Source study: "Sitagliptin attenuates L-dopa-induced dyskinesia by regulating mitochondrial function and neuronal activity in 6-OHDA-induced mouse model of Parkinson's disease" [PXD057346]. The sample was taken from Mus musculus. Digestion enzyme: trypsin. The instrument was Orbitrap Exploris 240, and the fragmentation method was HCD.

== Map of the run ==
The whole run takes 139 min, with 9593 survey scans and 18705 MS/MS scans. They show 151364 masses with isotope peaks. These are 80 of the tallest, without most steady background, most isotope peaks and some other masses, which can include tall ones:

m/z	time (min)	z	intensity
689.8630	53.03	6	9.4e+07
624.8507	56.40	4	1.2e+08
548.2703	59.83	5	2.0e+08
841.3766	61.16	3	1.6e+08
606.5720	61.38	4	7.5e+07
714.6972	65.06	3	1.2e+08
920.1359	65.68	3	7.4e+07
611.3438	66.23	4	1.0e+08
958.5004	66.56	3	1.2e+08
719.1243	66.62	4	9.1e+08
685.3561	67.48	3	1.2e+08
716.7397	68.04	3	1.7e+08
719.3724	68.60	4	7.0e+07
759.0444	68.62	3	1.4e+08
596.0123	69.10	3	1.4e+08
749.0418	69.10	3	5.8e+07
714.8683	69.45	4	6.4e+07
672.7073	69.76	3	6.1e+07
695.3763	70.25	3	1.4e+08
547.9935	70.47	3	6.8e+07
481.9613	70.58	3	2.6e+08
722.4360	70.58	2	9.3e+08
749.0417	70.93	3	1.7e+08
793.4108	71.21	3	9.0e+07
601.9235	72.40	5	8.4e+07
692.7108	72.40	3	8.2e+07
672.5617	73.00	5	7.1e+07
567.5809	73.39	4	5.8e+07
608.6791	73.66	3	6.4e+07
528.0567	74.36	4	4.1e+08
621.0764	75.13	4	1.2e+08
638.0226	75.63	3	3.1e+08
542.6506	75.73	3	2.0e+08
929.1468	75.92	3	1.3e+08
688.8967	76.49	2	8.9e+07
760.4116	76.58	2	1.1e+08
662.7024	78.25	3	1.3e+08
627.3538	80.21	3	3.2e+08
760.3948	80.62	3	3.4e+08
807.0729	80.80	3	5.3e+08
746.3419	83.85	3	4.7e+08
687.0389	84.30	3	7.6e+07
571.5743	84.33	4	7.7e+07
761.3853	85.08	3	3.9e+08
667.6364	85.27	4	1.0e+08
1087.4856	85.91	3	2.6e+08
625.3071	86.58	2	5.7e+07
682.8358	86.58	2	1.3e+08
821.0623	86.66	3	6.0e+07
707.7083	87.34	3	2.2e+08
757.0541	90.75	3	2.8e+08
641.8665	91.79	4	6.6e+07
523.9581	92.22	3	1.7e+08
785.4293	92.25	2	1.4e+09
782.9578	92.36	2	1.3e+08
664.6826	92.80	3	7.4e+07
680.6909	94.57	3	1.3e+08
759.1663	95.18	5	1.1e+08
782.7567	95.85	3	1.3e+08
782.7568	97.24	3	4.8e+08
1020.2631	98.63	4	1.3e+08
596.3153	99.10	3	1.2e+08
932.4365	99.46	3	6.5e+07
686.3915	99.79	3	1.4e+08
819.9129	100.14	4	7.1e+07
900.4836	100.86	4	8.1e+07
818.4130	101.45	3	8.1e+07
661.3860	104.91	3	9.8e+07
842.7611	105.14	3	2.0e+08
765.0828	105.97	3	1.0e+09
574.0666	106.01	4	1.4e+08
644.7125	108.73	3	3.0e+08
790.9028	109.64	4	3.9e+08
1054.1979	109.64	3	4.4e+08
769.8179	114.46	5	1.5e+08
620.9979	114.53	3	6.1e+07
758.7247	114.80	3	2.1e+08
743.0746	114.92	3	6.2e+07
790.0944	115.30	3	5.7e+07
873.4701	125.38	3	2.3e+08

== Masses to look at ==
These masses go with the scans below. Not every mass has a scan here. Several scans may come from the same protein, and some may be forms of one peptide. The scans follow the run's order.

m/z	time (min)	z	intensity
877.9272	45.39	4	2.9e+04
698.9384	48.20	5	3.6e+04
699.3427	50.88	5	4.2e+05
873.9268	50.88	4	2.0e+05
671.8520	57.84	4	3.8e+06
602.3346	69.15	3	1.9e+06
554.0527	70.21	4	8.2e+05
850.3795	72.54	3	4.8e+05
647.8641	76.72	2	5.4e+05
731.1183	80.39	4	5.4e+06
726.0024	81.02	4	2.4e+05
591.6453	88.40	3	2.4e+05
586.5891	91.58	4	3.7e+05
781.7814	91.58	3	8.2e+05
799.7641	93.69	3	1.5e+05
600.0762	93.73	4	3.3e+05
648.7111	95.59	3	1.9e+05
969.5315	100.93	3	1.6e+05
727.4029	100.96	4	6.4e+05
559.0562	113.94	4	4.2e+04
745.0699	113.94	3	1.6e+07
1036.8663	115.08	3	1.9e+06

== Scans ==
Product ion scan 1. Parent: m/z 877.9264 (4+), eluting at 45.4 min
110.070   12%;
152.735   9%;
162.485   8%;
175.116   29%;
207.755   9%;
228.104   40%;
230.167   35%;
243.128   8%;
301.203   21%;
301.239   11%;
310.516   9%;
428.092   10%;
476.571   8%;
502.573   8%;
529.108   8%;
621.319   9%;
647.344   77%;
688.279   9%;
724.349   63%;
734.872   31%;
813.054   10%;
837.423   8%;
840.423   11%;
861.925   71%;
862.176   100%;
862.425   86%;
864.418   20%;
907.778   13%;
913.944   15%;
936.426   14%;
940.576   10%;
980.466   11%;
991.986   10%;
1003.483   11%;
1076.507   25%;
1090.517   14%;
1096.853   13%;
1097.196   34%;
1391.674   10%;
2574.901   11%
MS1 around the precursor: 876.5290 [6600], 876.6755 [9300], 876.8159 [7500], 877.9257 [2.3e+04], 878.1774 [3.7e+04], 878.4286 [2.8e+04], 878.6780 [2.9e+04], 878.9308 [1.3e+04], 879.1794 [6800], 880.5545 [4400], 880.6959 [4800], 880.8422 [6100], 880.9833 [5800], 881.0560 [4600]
Best candidate: [TMT6plex]-AHSTVETERLDQEEM[Oxidation]VDK[TMT6plex]PDIGSYER (low, 60%)
Protein: DmX-like protein 2 (Dmxl2, Q8BPN8), if the peptide is right
Annotated peaks: 110.070: imm H, 175.116: y1, 230.167: cleaved tag, 301.203: b1, 647.344: y9²⁺, 724.349: y6, 734.872: b11²⁺, 861.925: precursor-CH4SO⁴⁺, 862.176: precursor-CH4SO⁴⁺ M+1, 862.425: precursor-CH4SO⁴⁺ M+2, 936.426: y8, 1391.674: y10-NH3

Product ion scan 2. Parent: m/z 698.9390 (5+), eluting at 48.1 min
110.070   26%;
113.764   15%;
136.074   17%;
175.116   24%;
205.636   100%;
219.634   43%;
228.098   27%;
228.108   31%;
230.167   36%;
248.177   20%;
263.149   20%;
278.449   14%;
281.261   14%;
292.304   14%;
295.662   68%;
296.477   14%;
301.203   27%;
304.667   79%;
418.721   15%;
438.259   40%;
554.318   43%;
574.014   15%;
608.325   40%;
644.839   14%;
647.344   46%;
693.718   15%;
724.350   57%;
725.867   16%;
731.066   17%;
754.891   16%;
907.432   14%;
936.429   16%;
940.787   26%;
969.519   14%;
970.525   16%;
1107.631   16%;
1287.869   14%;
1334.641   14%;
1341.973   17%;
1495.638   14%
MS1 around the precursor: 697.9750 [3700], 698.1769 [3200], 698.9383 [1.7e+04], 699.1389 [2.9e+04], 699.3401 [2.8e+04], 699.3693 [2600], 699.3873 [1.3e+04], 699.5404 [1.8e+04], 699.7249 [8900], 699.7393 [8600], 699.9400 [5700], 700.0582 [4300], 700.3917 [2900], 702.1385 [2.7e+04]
Best candidate: [TMT6plex]-AHST[Dehydrated]VETERLDQEEM[Oxidation]VDK[TMT6plex]PDIGSYER (very low, 25%) or [TMT6plex]-AHSTVE[Dehydrated]TERLDQEEM[Oxidation]VDK[TMT6plex]PDIGSYER (very low, 5%) or [TMT6plex]-AHS[Dehydrated]TVETERLDQEEM[Oxidation]VDK[TMT6plex]PDIGSYER (very low, 5%)
Localization is not certain.
Protein: DmX-like protein 2 (Dmxl2, Q8BPN8), if the peptide is right
Annotated peaks (top candidate): 110.070: imm H, 136.074: imm Y, 175.116: y1, 219.634: b2²⁺, 230.167: cleaved tag, 263.149: b3²⁺, 295.662: b4-H2O²⁺, 301.203: b1, 304.667: b4²⁺, 418.721: b6²⁺, 438.259: b2, 608.325: b4, 647.344: y9²⁺, 724.350: y6, 725.867: b11²⁺, 936.429: y8

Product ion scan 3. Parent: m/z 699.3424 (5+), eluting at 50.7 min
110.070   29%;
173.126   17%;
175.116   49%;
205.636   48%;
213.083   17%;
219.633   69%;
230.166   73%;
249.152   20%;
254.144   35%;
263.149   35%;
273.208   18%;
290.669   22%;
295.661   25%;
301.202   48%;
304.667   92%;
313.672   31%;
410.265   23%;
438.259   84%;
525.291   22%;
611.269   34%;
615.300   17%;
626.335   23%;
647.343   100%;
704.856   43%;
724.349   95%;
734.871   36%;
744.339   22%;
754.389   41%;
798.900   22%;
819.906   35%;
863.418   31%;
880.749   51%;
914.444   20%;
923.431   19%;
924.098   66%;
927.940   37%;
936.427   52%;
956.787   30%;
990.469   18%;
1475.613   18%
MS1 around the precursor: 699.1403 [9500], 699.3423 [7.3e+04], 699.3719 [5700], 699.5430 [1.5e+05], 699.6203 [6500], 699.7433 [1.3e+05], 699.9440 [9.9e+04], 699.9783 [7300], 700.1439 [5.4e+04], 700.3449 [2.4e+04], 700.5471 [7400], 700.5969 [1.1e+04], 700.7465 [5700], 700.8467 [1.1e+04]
Best candidate: [TMT6plex]-AHSTVETERLDQEEMVDK[TMT6plex]PDIGSYER (very high, 99%)
Protein: DmX-like protein 2 (Dmxl2, Q8BPN8)
Annotated peaks: 110.070: imm H, 175.116: y1, 213.083: PD internal, 219.633: b2²⁺, 230.166: cleaved tag, 254.144: b3-H2O²⁺, 263.149: b3²⁺, 273.208: a1, 301.202: b1, 304.667: b4-H2O²⁺, 313.672: b4²⁺, 410.265: a2, 438.259: b2, 525.291: b3, 611.269: y5, 626.335: b4, 647.343: y9²⁺, 704.856: y10²⁺, 724.349: y6, 734.871: b11²⁺, 754.389: y11²⁺, 798.900: b12²⁺, 819.906: y12²⁺, 863.418: b13²⁺, 923.431: y21³⁺, 927.940: b14²⁺, 936.427: y8

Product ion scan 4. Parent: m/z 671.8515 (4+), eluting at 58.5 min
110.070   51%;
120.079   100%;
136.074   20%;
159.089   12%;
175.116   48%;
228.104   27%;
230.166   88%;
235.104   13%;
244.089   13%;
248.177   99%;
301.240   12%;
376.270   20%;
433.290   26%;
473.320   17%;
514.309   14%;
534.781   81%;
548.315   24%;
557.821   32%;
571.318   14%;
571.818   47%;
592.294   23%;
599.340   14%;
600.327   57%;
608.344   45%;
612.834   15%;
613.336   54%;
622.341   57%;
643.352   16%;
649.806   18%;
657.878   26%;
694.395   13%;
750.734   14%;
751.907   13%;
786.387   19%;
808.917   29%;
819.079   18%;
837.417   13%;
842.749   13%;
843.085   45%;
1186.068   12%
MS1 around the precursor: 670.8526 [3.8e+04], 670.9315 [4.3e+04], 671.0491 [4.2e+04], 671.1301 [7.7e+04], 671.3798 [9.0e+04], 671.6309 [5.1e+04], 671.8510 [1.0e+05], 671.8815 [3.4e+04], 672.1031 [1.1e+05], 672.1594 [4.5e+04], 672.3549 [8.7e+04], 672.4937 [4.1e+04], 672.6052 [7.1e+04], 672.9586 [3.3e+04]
Best candidate: [TMT6plex]-VGGAEGTK[TMT6plex]LDDDFK[TMT6plex]EMER (high, 90%)
Protein: Endophilin-A1 (Sh3gl2, Q62420)
Annotated peaks: 120.079: imm F, 175.116: y1, 230.166: cleaved tag, 301.240: a1, 514.309: b4, 534.781: y6²⁺, 592.294: y7²⁺, 643.352: b5, 649.806: y8²⁺, 750.734: b15³⁺, 808.917: b12²⁺

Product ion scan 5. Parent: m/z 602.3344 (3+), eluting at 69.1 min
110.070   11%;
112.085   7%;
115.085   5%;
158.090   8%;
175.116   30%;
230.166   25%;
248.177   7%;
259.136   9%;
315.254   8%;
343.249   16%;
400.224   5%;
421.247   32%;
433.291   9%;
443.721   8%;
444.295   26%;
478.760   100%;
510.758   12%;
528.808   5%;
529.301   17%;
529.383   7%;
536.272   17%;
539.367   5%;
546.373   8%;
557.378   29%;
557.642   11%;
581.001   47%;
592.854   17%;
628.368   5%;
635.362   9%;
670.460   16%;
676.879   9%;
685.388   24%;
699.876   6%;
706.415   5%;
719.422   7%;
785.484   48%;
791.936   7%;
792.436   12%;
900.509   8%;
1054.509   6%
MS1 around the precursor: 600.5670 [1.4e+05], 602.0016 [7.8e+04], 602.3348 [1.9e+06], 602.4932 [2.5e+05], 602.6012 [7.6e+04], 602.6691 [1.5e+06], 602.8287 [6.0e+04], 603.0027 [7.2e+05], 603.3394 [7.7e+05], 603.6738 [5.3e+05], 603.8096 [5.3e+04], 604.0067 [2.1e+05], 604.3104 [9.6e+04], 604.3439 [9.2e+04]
Best candidate: no peptide assigned

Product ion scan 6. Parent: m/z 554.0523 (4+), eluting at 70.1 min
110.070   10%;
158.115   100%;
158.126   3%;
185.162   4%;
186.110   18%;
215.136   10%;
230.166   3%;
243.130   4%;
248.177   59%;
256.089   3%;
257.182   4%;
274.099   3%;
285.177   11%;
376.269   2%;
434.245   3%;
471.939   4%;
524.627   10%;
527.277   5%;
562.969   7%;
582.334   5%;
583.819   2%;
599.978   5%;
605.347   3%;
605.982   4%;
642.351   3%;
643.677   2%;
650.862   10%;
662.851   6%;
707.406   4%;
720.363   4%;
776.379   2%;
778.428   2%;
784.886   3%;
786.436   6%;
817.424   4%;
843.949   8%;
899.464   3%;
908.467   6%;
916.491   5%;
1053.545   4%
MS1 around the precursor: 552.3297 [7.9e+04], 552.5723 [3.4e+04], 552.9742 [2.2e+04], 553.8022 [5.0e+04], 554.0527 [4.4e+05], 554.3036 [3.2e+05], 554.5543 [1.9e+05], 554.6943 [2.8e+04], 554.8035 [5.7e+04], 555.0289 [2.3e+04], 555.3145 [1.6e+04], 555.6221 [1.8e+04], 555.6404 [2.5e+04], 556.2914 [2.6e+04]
Best candidate: unassigned

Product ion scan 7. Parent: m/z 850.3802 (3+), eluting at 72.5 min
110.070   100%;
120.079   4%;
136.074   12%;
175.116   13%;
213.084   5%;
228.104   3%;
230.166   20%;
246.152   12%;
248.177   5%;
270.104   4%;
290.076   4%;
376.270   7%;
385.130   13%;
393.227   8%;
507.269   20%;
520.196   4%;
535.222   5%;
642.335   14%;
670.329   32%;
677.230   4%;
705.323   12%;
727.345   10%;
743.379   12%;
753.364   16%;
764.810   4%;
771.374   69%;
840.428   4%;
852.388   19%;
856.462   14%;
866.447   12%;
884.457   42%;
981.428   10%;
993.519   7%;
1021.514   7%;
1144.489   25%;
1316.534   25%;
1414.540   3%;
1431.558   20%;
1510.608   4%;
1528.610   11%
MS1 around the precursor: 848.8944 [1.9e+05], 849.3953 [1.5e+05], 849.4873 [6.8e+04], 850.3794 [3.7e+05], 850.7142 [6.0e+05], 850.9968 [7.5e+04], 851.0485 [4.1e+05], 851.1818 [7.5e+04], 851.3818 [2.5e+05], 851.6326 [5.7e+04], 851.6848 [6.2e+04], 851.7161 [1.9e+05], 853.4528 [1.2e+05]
Best candidate: [TMT6plex]-YNYTLHPN[Deamidated]GDYEFGLC[Carbamidomethyl]EAR (very high, 99%)
Protein: Alanine--tRNA ligase, mitochondrial (Aars2, Q14CH7)
Annotated peaks: 110.070: imm H, 120.079: imm F, 136.074: imm Y, 175.116: y1, 213.084: PN[Deamidated] internal, 230.166: cleaved tag, 246.152: y2, 270.104: PN[Deamidated]G internal, 290.076: C[Carbamidomethyl]E internal, 385.130: PN[Deamidated]GD internal, 393.227: b1, 507.269: b2, 535.222: y4, 642.335: a3, 670.329: b3, 677.230: PN[Deamidated]GDYE internal, 705.323: y6, 743.379: a4, 753.364: b4-H2O, 764.810: y13²⁺, 771.374: b4, 852.388: y7, 856.462: a5, 866.447: b5-H2O, 884.457: b5, 981.428: y8, 993.519: a6, 1021.514: b6, 1144.489: y9, 1316.534: y11, 1414.540: y12-NH3, 1431.558: y12, 1510.608: y13-H2O, 1528.610: y13

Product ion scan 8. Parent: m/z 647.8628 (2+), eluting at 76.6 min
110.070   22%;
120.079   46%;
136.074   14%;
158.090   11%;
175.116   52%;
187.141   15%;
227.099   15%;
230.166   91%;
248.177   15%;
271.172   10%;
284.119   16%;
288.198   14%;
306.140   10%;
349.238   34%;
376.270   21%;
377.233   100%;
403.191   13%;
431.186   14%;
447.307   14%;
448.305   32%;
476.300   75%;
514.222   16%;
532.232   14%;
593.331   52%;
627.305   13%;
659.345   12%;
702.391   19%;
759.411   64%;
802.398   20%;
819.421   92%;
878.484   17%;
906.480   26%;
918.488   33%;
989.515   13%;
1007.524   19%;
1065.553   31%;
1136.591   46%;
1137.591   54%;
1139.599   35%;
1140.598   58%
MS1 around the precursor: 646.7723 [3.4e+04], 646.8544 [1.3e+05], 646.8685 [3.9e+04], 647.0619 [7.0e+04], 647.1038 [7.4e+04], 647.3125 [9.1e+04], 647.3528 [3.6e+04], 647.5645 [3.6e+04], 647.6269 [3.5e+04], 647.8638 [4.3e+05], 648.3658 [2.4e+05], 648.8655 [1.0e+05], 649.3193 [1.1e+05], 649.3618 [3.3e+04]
Best candidate: [TMT6plex]-FVPEGFTIR (very high, 99%)
Protein: [F-actin]-monooxygenase MICAL1 (Mical1, Q8VDP3)
Annotated peaks: 120.079: imm F, 158.090: y1-NH3, 175.116: y1, 227.099: PE internal, 230.166: cleaved tag, 271.172: y2-NH3, 284.119: PEG internal, 288.198: y2, 306.140: GFT internal, 349.238: a1, 377.233: b1, 431.186: PEGF internal, 448.305: a2, 476.300: b2, 532.232: PEGFT internal, 593.331: y5, 702.391: b4, 759.411: b5, 802.398: y7-NH3, 819.421: y7, 878.484: a6, 906.480: b6, 918.488: y8, 989.515: b7-H2O, 1007.524: b7

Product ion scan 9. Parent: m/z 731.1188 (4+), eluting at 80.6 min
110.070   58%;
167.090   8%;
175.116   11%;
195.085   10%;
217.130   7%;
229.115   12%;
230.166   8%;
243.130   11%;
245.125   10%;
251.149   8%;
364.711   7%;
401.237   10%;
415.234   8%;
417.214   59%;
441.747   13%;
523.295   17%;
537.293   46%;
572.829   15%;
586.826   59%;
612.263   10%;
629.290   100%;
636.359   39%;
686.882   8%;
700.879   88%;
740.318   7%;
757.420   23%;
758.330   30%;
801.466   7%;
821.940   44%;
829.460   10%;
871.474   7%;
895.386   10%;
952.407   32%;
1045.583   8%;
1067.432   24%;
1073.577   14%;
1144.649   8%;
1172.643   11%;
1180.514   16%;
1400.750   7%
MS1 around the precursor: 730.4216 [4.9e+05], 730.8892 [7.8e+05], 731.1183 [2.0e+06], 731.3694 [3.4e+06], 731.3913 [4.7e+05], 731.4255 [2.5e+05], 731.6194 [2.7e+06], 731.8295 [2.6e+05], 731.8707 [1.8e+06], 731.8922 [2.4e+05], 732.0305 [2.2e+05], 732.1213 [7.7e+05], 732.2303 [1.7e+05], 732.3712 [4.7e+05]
Best candidate: [TMT6plex]-RDVQTPFVVELEVLDGHEPDGGQR (very high, 99%)
Protein: Acyl-coenzyme A thioesterase 3 (Acot3, Q9QYR7) (or a close relative)
Annotated peaks: 110.070: imm H, 167.090: GH-CO internal, 175.116: y1, 195.085: GH internal, 217.130: PF-CO internal, 229.115: VE internal, 230.166: cleaved tag, 243.130: EL internal, 245.125: PF internal, 251.149: b2²⁺, 364.711: b4²⁺, 415.234: b5²⁺, 417.214: y4, 537.293: b7²⁺, 586.826: b8²⁺, 612.263: y6-NH3, 629.290: y6, 636.359: b9²⁺, 700.879: b10²⁺, 740.318: y7-H2O, 757.420: b11²⁺, 758.330: y7, 801.466: a5, 821.940: b12²⁺, 829.460: b5, 871.474: b13²⁺, 895.386: y8, 952.407: y9, 1045.583: a7, 1067.432: y10, 1073.577: b7, 1144.649: a8, 1172.643: b8, 1180.514: y11, 1400.750: b10

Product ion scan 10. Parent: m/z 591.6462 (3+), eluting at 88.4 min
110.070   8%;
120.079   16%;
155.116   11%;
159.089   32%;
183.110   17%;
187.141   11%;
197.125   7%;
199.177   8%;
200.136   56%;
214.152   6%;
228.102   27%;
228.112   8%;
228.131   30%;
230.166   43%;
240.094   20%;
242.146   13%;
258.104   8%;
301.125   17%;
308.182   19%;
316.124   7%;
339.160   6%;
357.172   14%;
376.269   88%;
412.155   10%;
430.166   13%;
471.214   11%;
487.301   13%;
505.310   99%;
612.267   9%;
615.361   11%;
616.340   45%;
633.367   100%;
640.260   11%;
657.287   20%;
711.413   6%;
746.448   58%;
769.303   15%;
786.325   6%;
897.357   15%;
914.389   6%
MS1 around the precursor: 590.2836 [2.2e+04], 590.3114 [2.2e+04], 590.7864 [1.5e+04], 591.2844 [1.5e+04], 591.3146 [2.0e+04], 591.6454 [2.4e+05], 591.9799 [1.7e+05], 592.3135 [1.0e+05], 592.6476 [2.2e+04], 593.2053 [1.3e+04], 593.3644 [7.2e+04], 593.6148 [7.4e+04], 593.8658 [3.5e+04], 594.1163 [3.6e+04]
Best candidate: NLENWEQILQEK[TMT6plex] (high, 90%)
Protein: DmX-like protein 2 (Dmxl2, Q8BPN8)
Annotated peaks: 159.089: imm W, 200.136: a2, 214.152: QI-CO internal, 228.131: b2, 230.166: cleaved tag, 240.094: EQ-H2O internal, 242.146: QI internal, 258.104: EQ internal, 301.125: NW internal, 308.182: y3-H2O²⁺, 316.124: WE internal, 339.160: b3-H2O, 357.172: b3, 376.269: y1, 412.155: ENW-H2O internal, 430.166: ENW internal, 471.214: b4, 487.301: y2-H2O, 505.310: y2, 615.361: y3-H2O, 616.340: y3-NH3, 633.367: y3, 640.260: b5-NH3, 657.287: b5, 746.448: y4, 769.303: b6-NH3, 786.325: b6, 897.357: b7-NH3, 914.389: b7

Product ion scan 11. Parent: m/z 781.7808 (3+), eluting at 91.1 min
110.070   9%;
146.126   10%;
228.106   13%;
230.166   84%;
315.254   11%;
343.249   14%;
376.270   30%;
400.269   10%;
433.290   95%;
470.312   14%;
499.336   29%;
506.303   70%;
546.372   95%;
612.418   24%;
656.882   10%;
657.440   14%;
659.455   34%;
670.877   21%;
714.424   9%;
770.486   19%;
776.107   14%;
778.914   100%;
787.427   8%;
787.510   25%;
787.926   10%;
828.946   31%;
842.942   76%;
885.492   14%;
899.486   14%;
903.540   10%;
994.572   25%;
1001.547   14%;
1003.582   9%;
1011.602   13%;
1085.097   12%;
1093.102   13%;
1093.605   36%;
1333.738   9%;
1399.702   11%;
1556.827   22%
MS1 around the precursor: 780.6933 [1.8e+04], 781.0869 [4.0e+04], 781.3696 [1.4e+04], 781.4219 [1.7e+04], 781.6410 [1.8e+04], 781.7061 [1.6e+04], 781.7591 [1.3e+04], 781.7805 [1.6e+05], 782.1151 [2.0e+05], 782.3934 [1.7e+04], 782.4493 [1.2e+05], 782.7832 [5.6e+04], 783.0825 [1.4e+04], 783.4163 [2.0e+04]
Best candidate: [TMT6plex]-LGVLRQDLSETDQLLGK[TMT6plex] (very high, 99%)
Protein: [F-actin]-monooxygenase MICAL1 (Mical1, Q8VDP3)
Annotated peaks: 230.166: cleaved tag, 315.254: a1, 343.249: b1, 376.270: y1, 400.269: b2, 433.290: y2, 499.336: b3, 506.303: b7²⁺, 546.372: y3, 612.418: b4, 659.455: y4, 670.877: b10²⁺, 770.486: y5-NH3, 776.107: precursor-NH3³⁺, 778.914: b12²⁺, 787.510: y5, 842.942: b13²⁺, 899.486: b14²⁺, 994.572: b7-NH3, 1003.582: y7, 1011.602: b7, 1556.827: b12

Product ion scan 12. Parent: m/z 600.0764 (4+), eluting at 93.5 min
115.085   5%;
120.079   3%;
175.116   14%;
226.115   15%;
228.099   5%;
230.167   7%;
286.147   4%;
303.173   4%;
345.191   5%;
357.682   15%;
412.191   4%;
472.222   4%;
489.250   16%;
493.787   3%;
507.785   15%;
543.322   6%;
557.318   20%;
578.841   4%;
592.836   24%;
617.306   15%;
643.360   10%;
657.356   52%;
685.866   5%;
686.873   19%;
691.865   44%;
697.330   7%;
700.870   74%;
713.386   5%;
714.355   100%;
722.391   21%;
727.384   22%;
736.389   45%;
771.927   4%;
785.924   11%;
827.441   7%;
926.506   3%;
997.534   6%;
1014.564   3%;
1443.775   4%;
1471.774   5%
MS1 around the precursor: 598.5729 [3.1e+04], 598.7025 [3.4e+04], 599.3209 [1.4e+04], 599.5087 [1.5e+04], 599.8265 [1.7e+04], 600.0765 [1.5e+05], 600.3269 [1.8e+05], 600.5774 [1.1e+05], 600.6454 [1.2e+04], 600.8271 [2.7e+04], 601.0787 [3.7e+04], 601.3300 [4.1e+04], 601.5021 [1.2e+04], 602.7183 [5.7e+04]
Best candidate: [TMT6plex]-DIGRLTEVAESAVIPQWQR (very high, 99%)
Protein: Alanine--tRNA ligase, mitochondrial (Aars2, Q14CH7)
Annotated peaks: 175.116: y1, 226.115: PQ internal, 230.167: cleaved tag, 286.147: y2-NH3, 303.173: y2, 345.191: b1, 357.682: y5²⁺, 412.191: PQW internal, 472.222: y3-NH3, 489.250: y3, 507.785: b7²⁺, 557.318: b8²⁺, 592.836: b9²⁺, 617.306: y4, 657.356: b10²⁺, 691.865: b11-H2O²⁺, 697.330: y5-NH3, 700.870: b11²⁺, 714.355: y5, 727.384: b12-H2O²⁺, 736.389: b12²⁺, 785.924: b13²⁺, 827.441: y6, 926.506: y7, 997.534: b7-NH3, 1014.564: b7, 1443.775: a12, 1471.774: b12

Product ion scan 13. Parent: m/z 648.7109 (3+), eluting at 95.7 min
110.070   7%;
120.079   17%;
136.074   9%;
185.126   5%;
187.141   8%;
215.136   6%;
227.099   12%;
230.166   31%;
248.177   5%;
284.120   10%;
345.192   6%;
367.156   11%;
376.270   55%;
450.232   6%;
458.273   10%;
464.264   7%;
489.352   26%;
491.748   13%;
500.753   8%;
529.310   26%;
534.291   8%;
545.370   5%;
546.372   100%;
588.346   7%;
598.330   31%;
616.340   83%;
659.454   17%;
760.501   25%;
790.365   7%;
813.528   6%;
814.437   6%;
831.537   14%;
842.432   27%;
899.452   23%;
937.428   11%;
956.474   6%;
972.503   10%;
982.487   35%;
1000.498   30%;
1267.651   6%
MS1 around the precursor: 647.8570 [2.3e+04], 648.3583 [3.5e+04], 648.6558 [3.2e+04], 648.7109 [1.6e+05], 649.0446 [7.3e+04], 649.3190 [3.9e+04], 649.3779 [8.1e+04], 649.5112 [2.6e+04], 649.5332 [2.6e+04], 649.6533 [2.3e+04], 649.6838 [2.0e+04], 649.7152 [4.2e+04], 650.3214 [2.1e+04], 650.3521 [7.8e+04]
Best candidate: [TMT6plex]-N[Deamidated]LASPEGTLATLGLK[TMT6plex] (very high, 99%)
Protein: DmX-like protein 2 (Dmxl2, Q8BPN8)
Annotated peaks: 185.126: LA internal, 187.141: TL-CO internal, 215.136: TL internal, 227.099: PE internal, 230.166: cleaved tag, 284.120: PEG internal, 345.192: b1, 376.270: y1, 458.273: b2, 489.352: y2, 529.310: b3, 546.372: y3, 588.346: a4, 598.330: b4-H2O, 616.340: b4, 659.454: y4, 760.501: y5, 813.528: y6-H2O, 814.437: a6, 831.537: y6, 842.432: b6, 899.452: b7, 972.503: a8, 982.487: b8-H2O, 1000.498: b8, 1267.651: b11-H2O

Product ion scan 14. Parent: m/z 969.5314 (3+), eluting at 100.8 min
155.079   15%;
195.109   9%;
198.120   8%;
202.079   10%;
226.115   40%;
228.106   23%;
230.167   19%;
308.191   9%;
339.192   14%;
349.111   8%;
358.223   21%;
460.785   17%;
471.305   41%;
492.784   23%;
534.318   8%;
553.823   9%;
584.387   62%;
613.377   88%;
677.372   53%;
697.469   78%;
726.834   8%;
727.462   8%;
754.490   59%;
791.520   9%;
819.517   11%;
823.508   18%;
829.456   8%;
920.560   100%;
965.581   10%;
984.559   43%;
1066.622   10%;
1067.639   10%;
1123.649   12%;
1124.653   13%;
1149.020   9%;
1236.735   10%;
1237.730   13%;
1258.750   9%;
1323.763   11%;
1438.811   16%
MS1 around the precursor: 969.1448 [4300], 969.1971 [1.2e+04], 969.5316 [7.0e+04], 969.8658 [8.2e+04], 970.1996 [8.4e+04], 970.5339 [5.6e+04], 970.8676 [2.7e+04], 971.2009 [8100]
Best candidate: [TMT6plex]-QILLGPNTGLSGGM[Oxidation]PGALPPLPGK[TMT6plex]M[Oxidation] (high, 90%)
Protein: Mitochondrial import receptor subunit TOM22 homolog (Tomm22, Q9CPQ3)
Annotated peaks: 155.079: GP internal, 195.109: PP internal, 202.079: SGG internal, 226.115: PGA internal, 230.167: cleaved tag, 308.191: LPP internal, 339.192: y4²⁺, 349.111: SGGM[Oxidation] internal, 358.223: b1, 460.785: y7-CH4SO²⁺, 471.305: b2, 492.784: y7²⁺, 584.387: b3, 613.377: y4-CH4SO, 677.372: y4, 697.469: b4, 754.490: b5, 819.517: PPLPGK[TMT6plex] internal, 823.508: y6-CH4SO, 920.560: y7-CH4SO, 965.581: b7, 984.559: y7, 1066.622: b8, 1123.649: b9, 1124.653: b9 M+1, 1236.735: b10, 1237.730: b10 M+1, 1258.750: y11-CH4SO, 1323.763: b11

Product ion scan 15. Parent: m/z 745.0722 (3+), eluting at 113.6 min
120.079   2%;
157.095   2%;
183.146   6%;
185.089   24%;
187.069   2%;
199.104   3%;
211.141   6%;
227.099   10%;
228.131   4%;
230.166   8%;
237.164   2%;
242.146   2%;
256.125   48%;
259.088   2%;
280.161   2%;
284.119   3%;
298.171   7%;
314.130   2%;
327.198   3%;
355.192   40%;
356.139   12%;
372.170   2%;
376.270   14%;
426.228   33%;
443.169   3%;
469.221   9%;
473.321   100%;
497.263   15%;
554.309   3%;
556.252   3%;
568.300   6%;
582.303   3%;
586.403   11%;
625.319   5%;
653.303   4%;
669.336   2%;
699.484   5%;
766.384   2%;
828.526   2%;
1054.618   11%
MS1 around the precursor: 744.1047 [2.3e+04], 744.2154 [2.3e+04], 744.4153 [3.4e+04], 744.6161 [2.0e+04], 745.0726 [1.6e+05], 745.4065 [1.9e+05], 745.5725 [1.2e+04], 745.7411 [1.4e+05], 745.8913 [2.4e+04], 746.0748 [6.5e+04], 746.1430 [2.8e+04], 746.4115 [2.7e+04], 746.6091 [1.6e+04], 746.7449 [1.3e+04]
Best candidate: [Acetyl]-AAAVAAAGAGEPLSPEELLPK[TMT6plex] (very high, 99%)
Protein: Mitochondrial import receptor subunit TOM22 homolog (Tomm22, Q9CPQ3)
Annotated peaks: 157.095: a2, 183.146: PL-CO internal, 185.089: b2, 187.069: GE internal, 199.104: EP-CO internal, 211.141: PL internal, 227.099: EP internal, 228.131: a3, 230.166: cleaved tag, 237.164: y2²⁺, 242.146: AAV internal, 256.125: b3, 259.088: EE internal, 280.161: PLS-H2O internal, 284.119: GEP internal, 298.171: PLS internal, 314.130: SPE internal, 327.198: a4, 355.192: b4, 356.139: PEE internal, 372.170: EEL internal, 376.270: y1, 426.228: b5, 443.169: SPEE internal, 469.221: PEEL internal, 473.321: y2, 497.263: b6, 568.300: b7, 582.303: PEELL internal, 586.403: y3, 625.319: b8, 653.303: PLSPEE internal, 699.484: y4, 828.526: y5, 1054.618: y7

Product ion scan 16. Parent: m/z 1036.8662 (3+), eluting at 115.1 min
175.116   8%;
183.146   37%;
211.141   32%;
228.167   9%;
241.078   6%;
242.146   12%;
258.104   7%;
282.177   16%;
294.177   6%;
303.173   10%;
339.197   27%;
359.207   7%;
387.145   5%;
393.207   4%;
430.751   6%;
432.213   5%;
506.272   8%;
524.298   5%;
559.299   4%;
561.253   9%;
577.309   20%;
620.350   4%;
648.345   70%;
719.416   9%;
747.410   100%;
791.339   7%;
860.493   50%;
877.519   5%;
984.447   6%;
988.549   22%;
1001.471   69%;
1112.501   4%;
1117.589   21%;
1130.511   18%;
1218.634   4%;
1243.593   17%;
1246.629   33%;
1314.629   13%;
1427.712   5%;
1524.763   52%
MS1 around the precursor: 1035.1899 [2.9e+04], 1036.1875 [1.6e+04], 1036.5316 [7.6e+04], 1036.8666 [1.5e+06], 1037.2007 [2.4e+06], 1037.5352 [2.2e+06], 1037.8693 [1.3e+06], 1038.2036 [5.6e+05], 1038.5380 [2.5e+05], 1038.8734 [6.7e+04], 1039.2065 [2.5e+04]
Best candidate: [TMT6plex]-EFAAVLQEEPLQPLALEPLTEEEQR (very high, 99%)
Protein: GRB10-interacting GYF protein 1 (Gigyf1, Q99MR1)
Annotated peaks: 175.116: y1, 183.146: PL-CO internal, 211.141: PL internal, 242.146: LQ internal, 258.104: QE internal, 282.177: PLA internal, 303.173: y2, 339.197: PLQ internal, 359.207: b1, 387.145: QEE internal, 432.213: y3, 506.272: b2, 524.298: PLALE internal, 559.299: b3-H2O, 561.253: y4, 577.309: b3, 620.350: a4, 648.345: b4, 719.416: a5, 747.410: b5, 791.339: y6, 860.493: b6, 984.447: y8-NH3, 988.549: b7, 1001.471: y8, 1112.501: y9-H2O, 1117.589: b8, 1130.511: y9, 1218.634: a9, 1243.593: y10, 1246.629: b9, 1314.629: y11, 1427.712: y12, 1524.763: y13

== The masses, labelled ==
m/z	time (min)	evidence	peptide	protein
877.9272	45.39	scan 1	[TMT6plex]-AHSTVETERLDQEEM[Oxidation]VDK[TMT6plex]PDIGSYER (uncertain)	Dmxl2, if the peptide is right
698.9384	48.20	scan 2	[TMT6plex]-AHST[Dehydrated]VETERLDQEEM[Oxidation]VDK[TMT6plex]PDIGSYER (only a guess)	Dmxl2, if the peptide is right
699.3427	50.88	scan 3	[TMT6plex]-AHSTVETERLDQEEMVDK[TMT6plex]PDIGSYER	Dmxl2
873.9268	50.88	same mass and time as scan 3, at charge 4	[TMT6plex]-AHSTVETERLDQEEMVDK[TMT6plex]PDIGSYER	Dmxl2
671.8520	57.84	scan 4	[TMT6plex]-VGGAEGTK[TMT6plex]LDDDFK[TMT6plex]EMER	Sh3gl2
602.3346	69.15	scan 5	unlabelled	-
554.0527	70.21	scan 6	unlabelled	-
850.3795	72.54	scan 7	[TMT6plex]-YNYTLHPN[Deamidated]GDYEFGLC[Carbamidomethyl]EAR	Aars2
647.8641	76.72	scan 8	[TMT6plex]-FVPEGFTIR	Mical1
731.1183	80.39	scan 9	[TMT6plex]-RDVQTPFVVELEVLDGHEPDGGQR	Acot3 (or a close relative)
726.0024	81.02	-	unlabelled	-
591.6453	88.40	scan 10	NLENWEQILQEK[TMT6plex]	Dmxl2
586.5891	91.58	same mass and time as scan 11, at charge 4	[TMT6plex]-LGVLRQDLSETDQLLGK[TMT6plex]	Mical1
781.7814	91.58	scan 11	[TMT6plex]-LGVLRQDLSETDQLLGK[TMT6plex]	Mical1
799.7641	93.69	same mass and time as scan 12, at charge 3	[TMT6plex]-DIGRLTEVAESAVIPQWQR	Aars2
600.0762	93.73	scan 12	[TMT6plex]-DIGRLTEVAESAVIPQWQR	Aars2
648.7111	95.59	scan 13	[TMT6plex]-N[Deamidated]LASPEGTLATLGLK[TMT6plex]	Dmxl2
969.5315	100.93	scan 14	[TMT6plex]-QILLGPNTGLSGGM[Oxidation]PGALPPLPGK[TMT6plex]M[Oxidation]	Tomm22
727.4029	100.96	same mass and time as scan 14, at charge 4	[TMT6plex]-QILLGPNTGLSGGM[Oxidation]PGALPPLPGK[TMT6plex]M[Oxidation]	Tomm22
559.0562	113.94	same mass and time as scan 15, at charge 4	[Acetyl]-AAAVAAAGAGEPLSPEELLPK[TMT6plex]	Tomm22
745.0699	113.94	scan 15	[Acetyl]-AAAVAAAGAGEPLSPEELLPK[TMT6plex]	Tomm22
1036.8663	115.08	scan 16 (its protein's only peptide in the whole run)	[TMT6plex]-EFAAVLQEEPLQPLALEPLTEEEQR	Gigyf1 (rests on one peptide)

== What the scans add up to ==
- Scans 3, 10 and 13: 3 peptides of DmX-like protein 2 (Dmxl2, Q8BPN8). These scans cover residues 1853-1867, 2096-2121 and 2545-2556 of its 3032 residues. Scans 1 and 2 may belong here too.
- Scans 7 and 12: 2 peptides of Alanine--tRNA ligase, mitochondrial (Aars2, Q14CH7). These scans cover residues 511-529 and 818-836 of its 980 residues.
- Scans 8 and 11: 2 peptides of [F-actin]-monooxygenase MICAL1 (Mical1, Q8VDP3). These scans cover residues 222-230 and 306-322 of its 1048 residues.
- Scans 14 and 15: 2 peptides of Mitochondrial import receptor subunit TOM22 homolog (Tomm22, Q9CPQ3). These scans cover residues 2-22 and 118-142 of its 142 residues.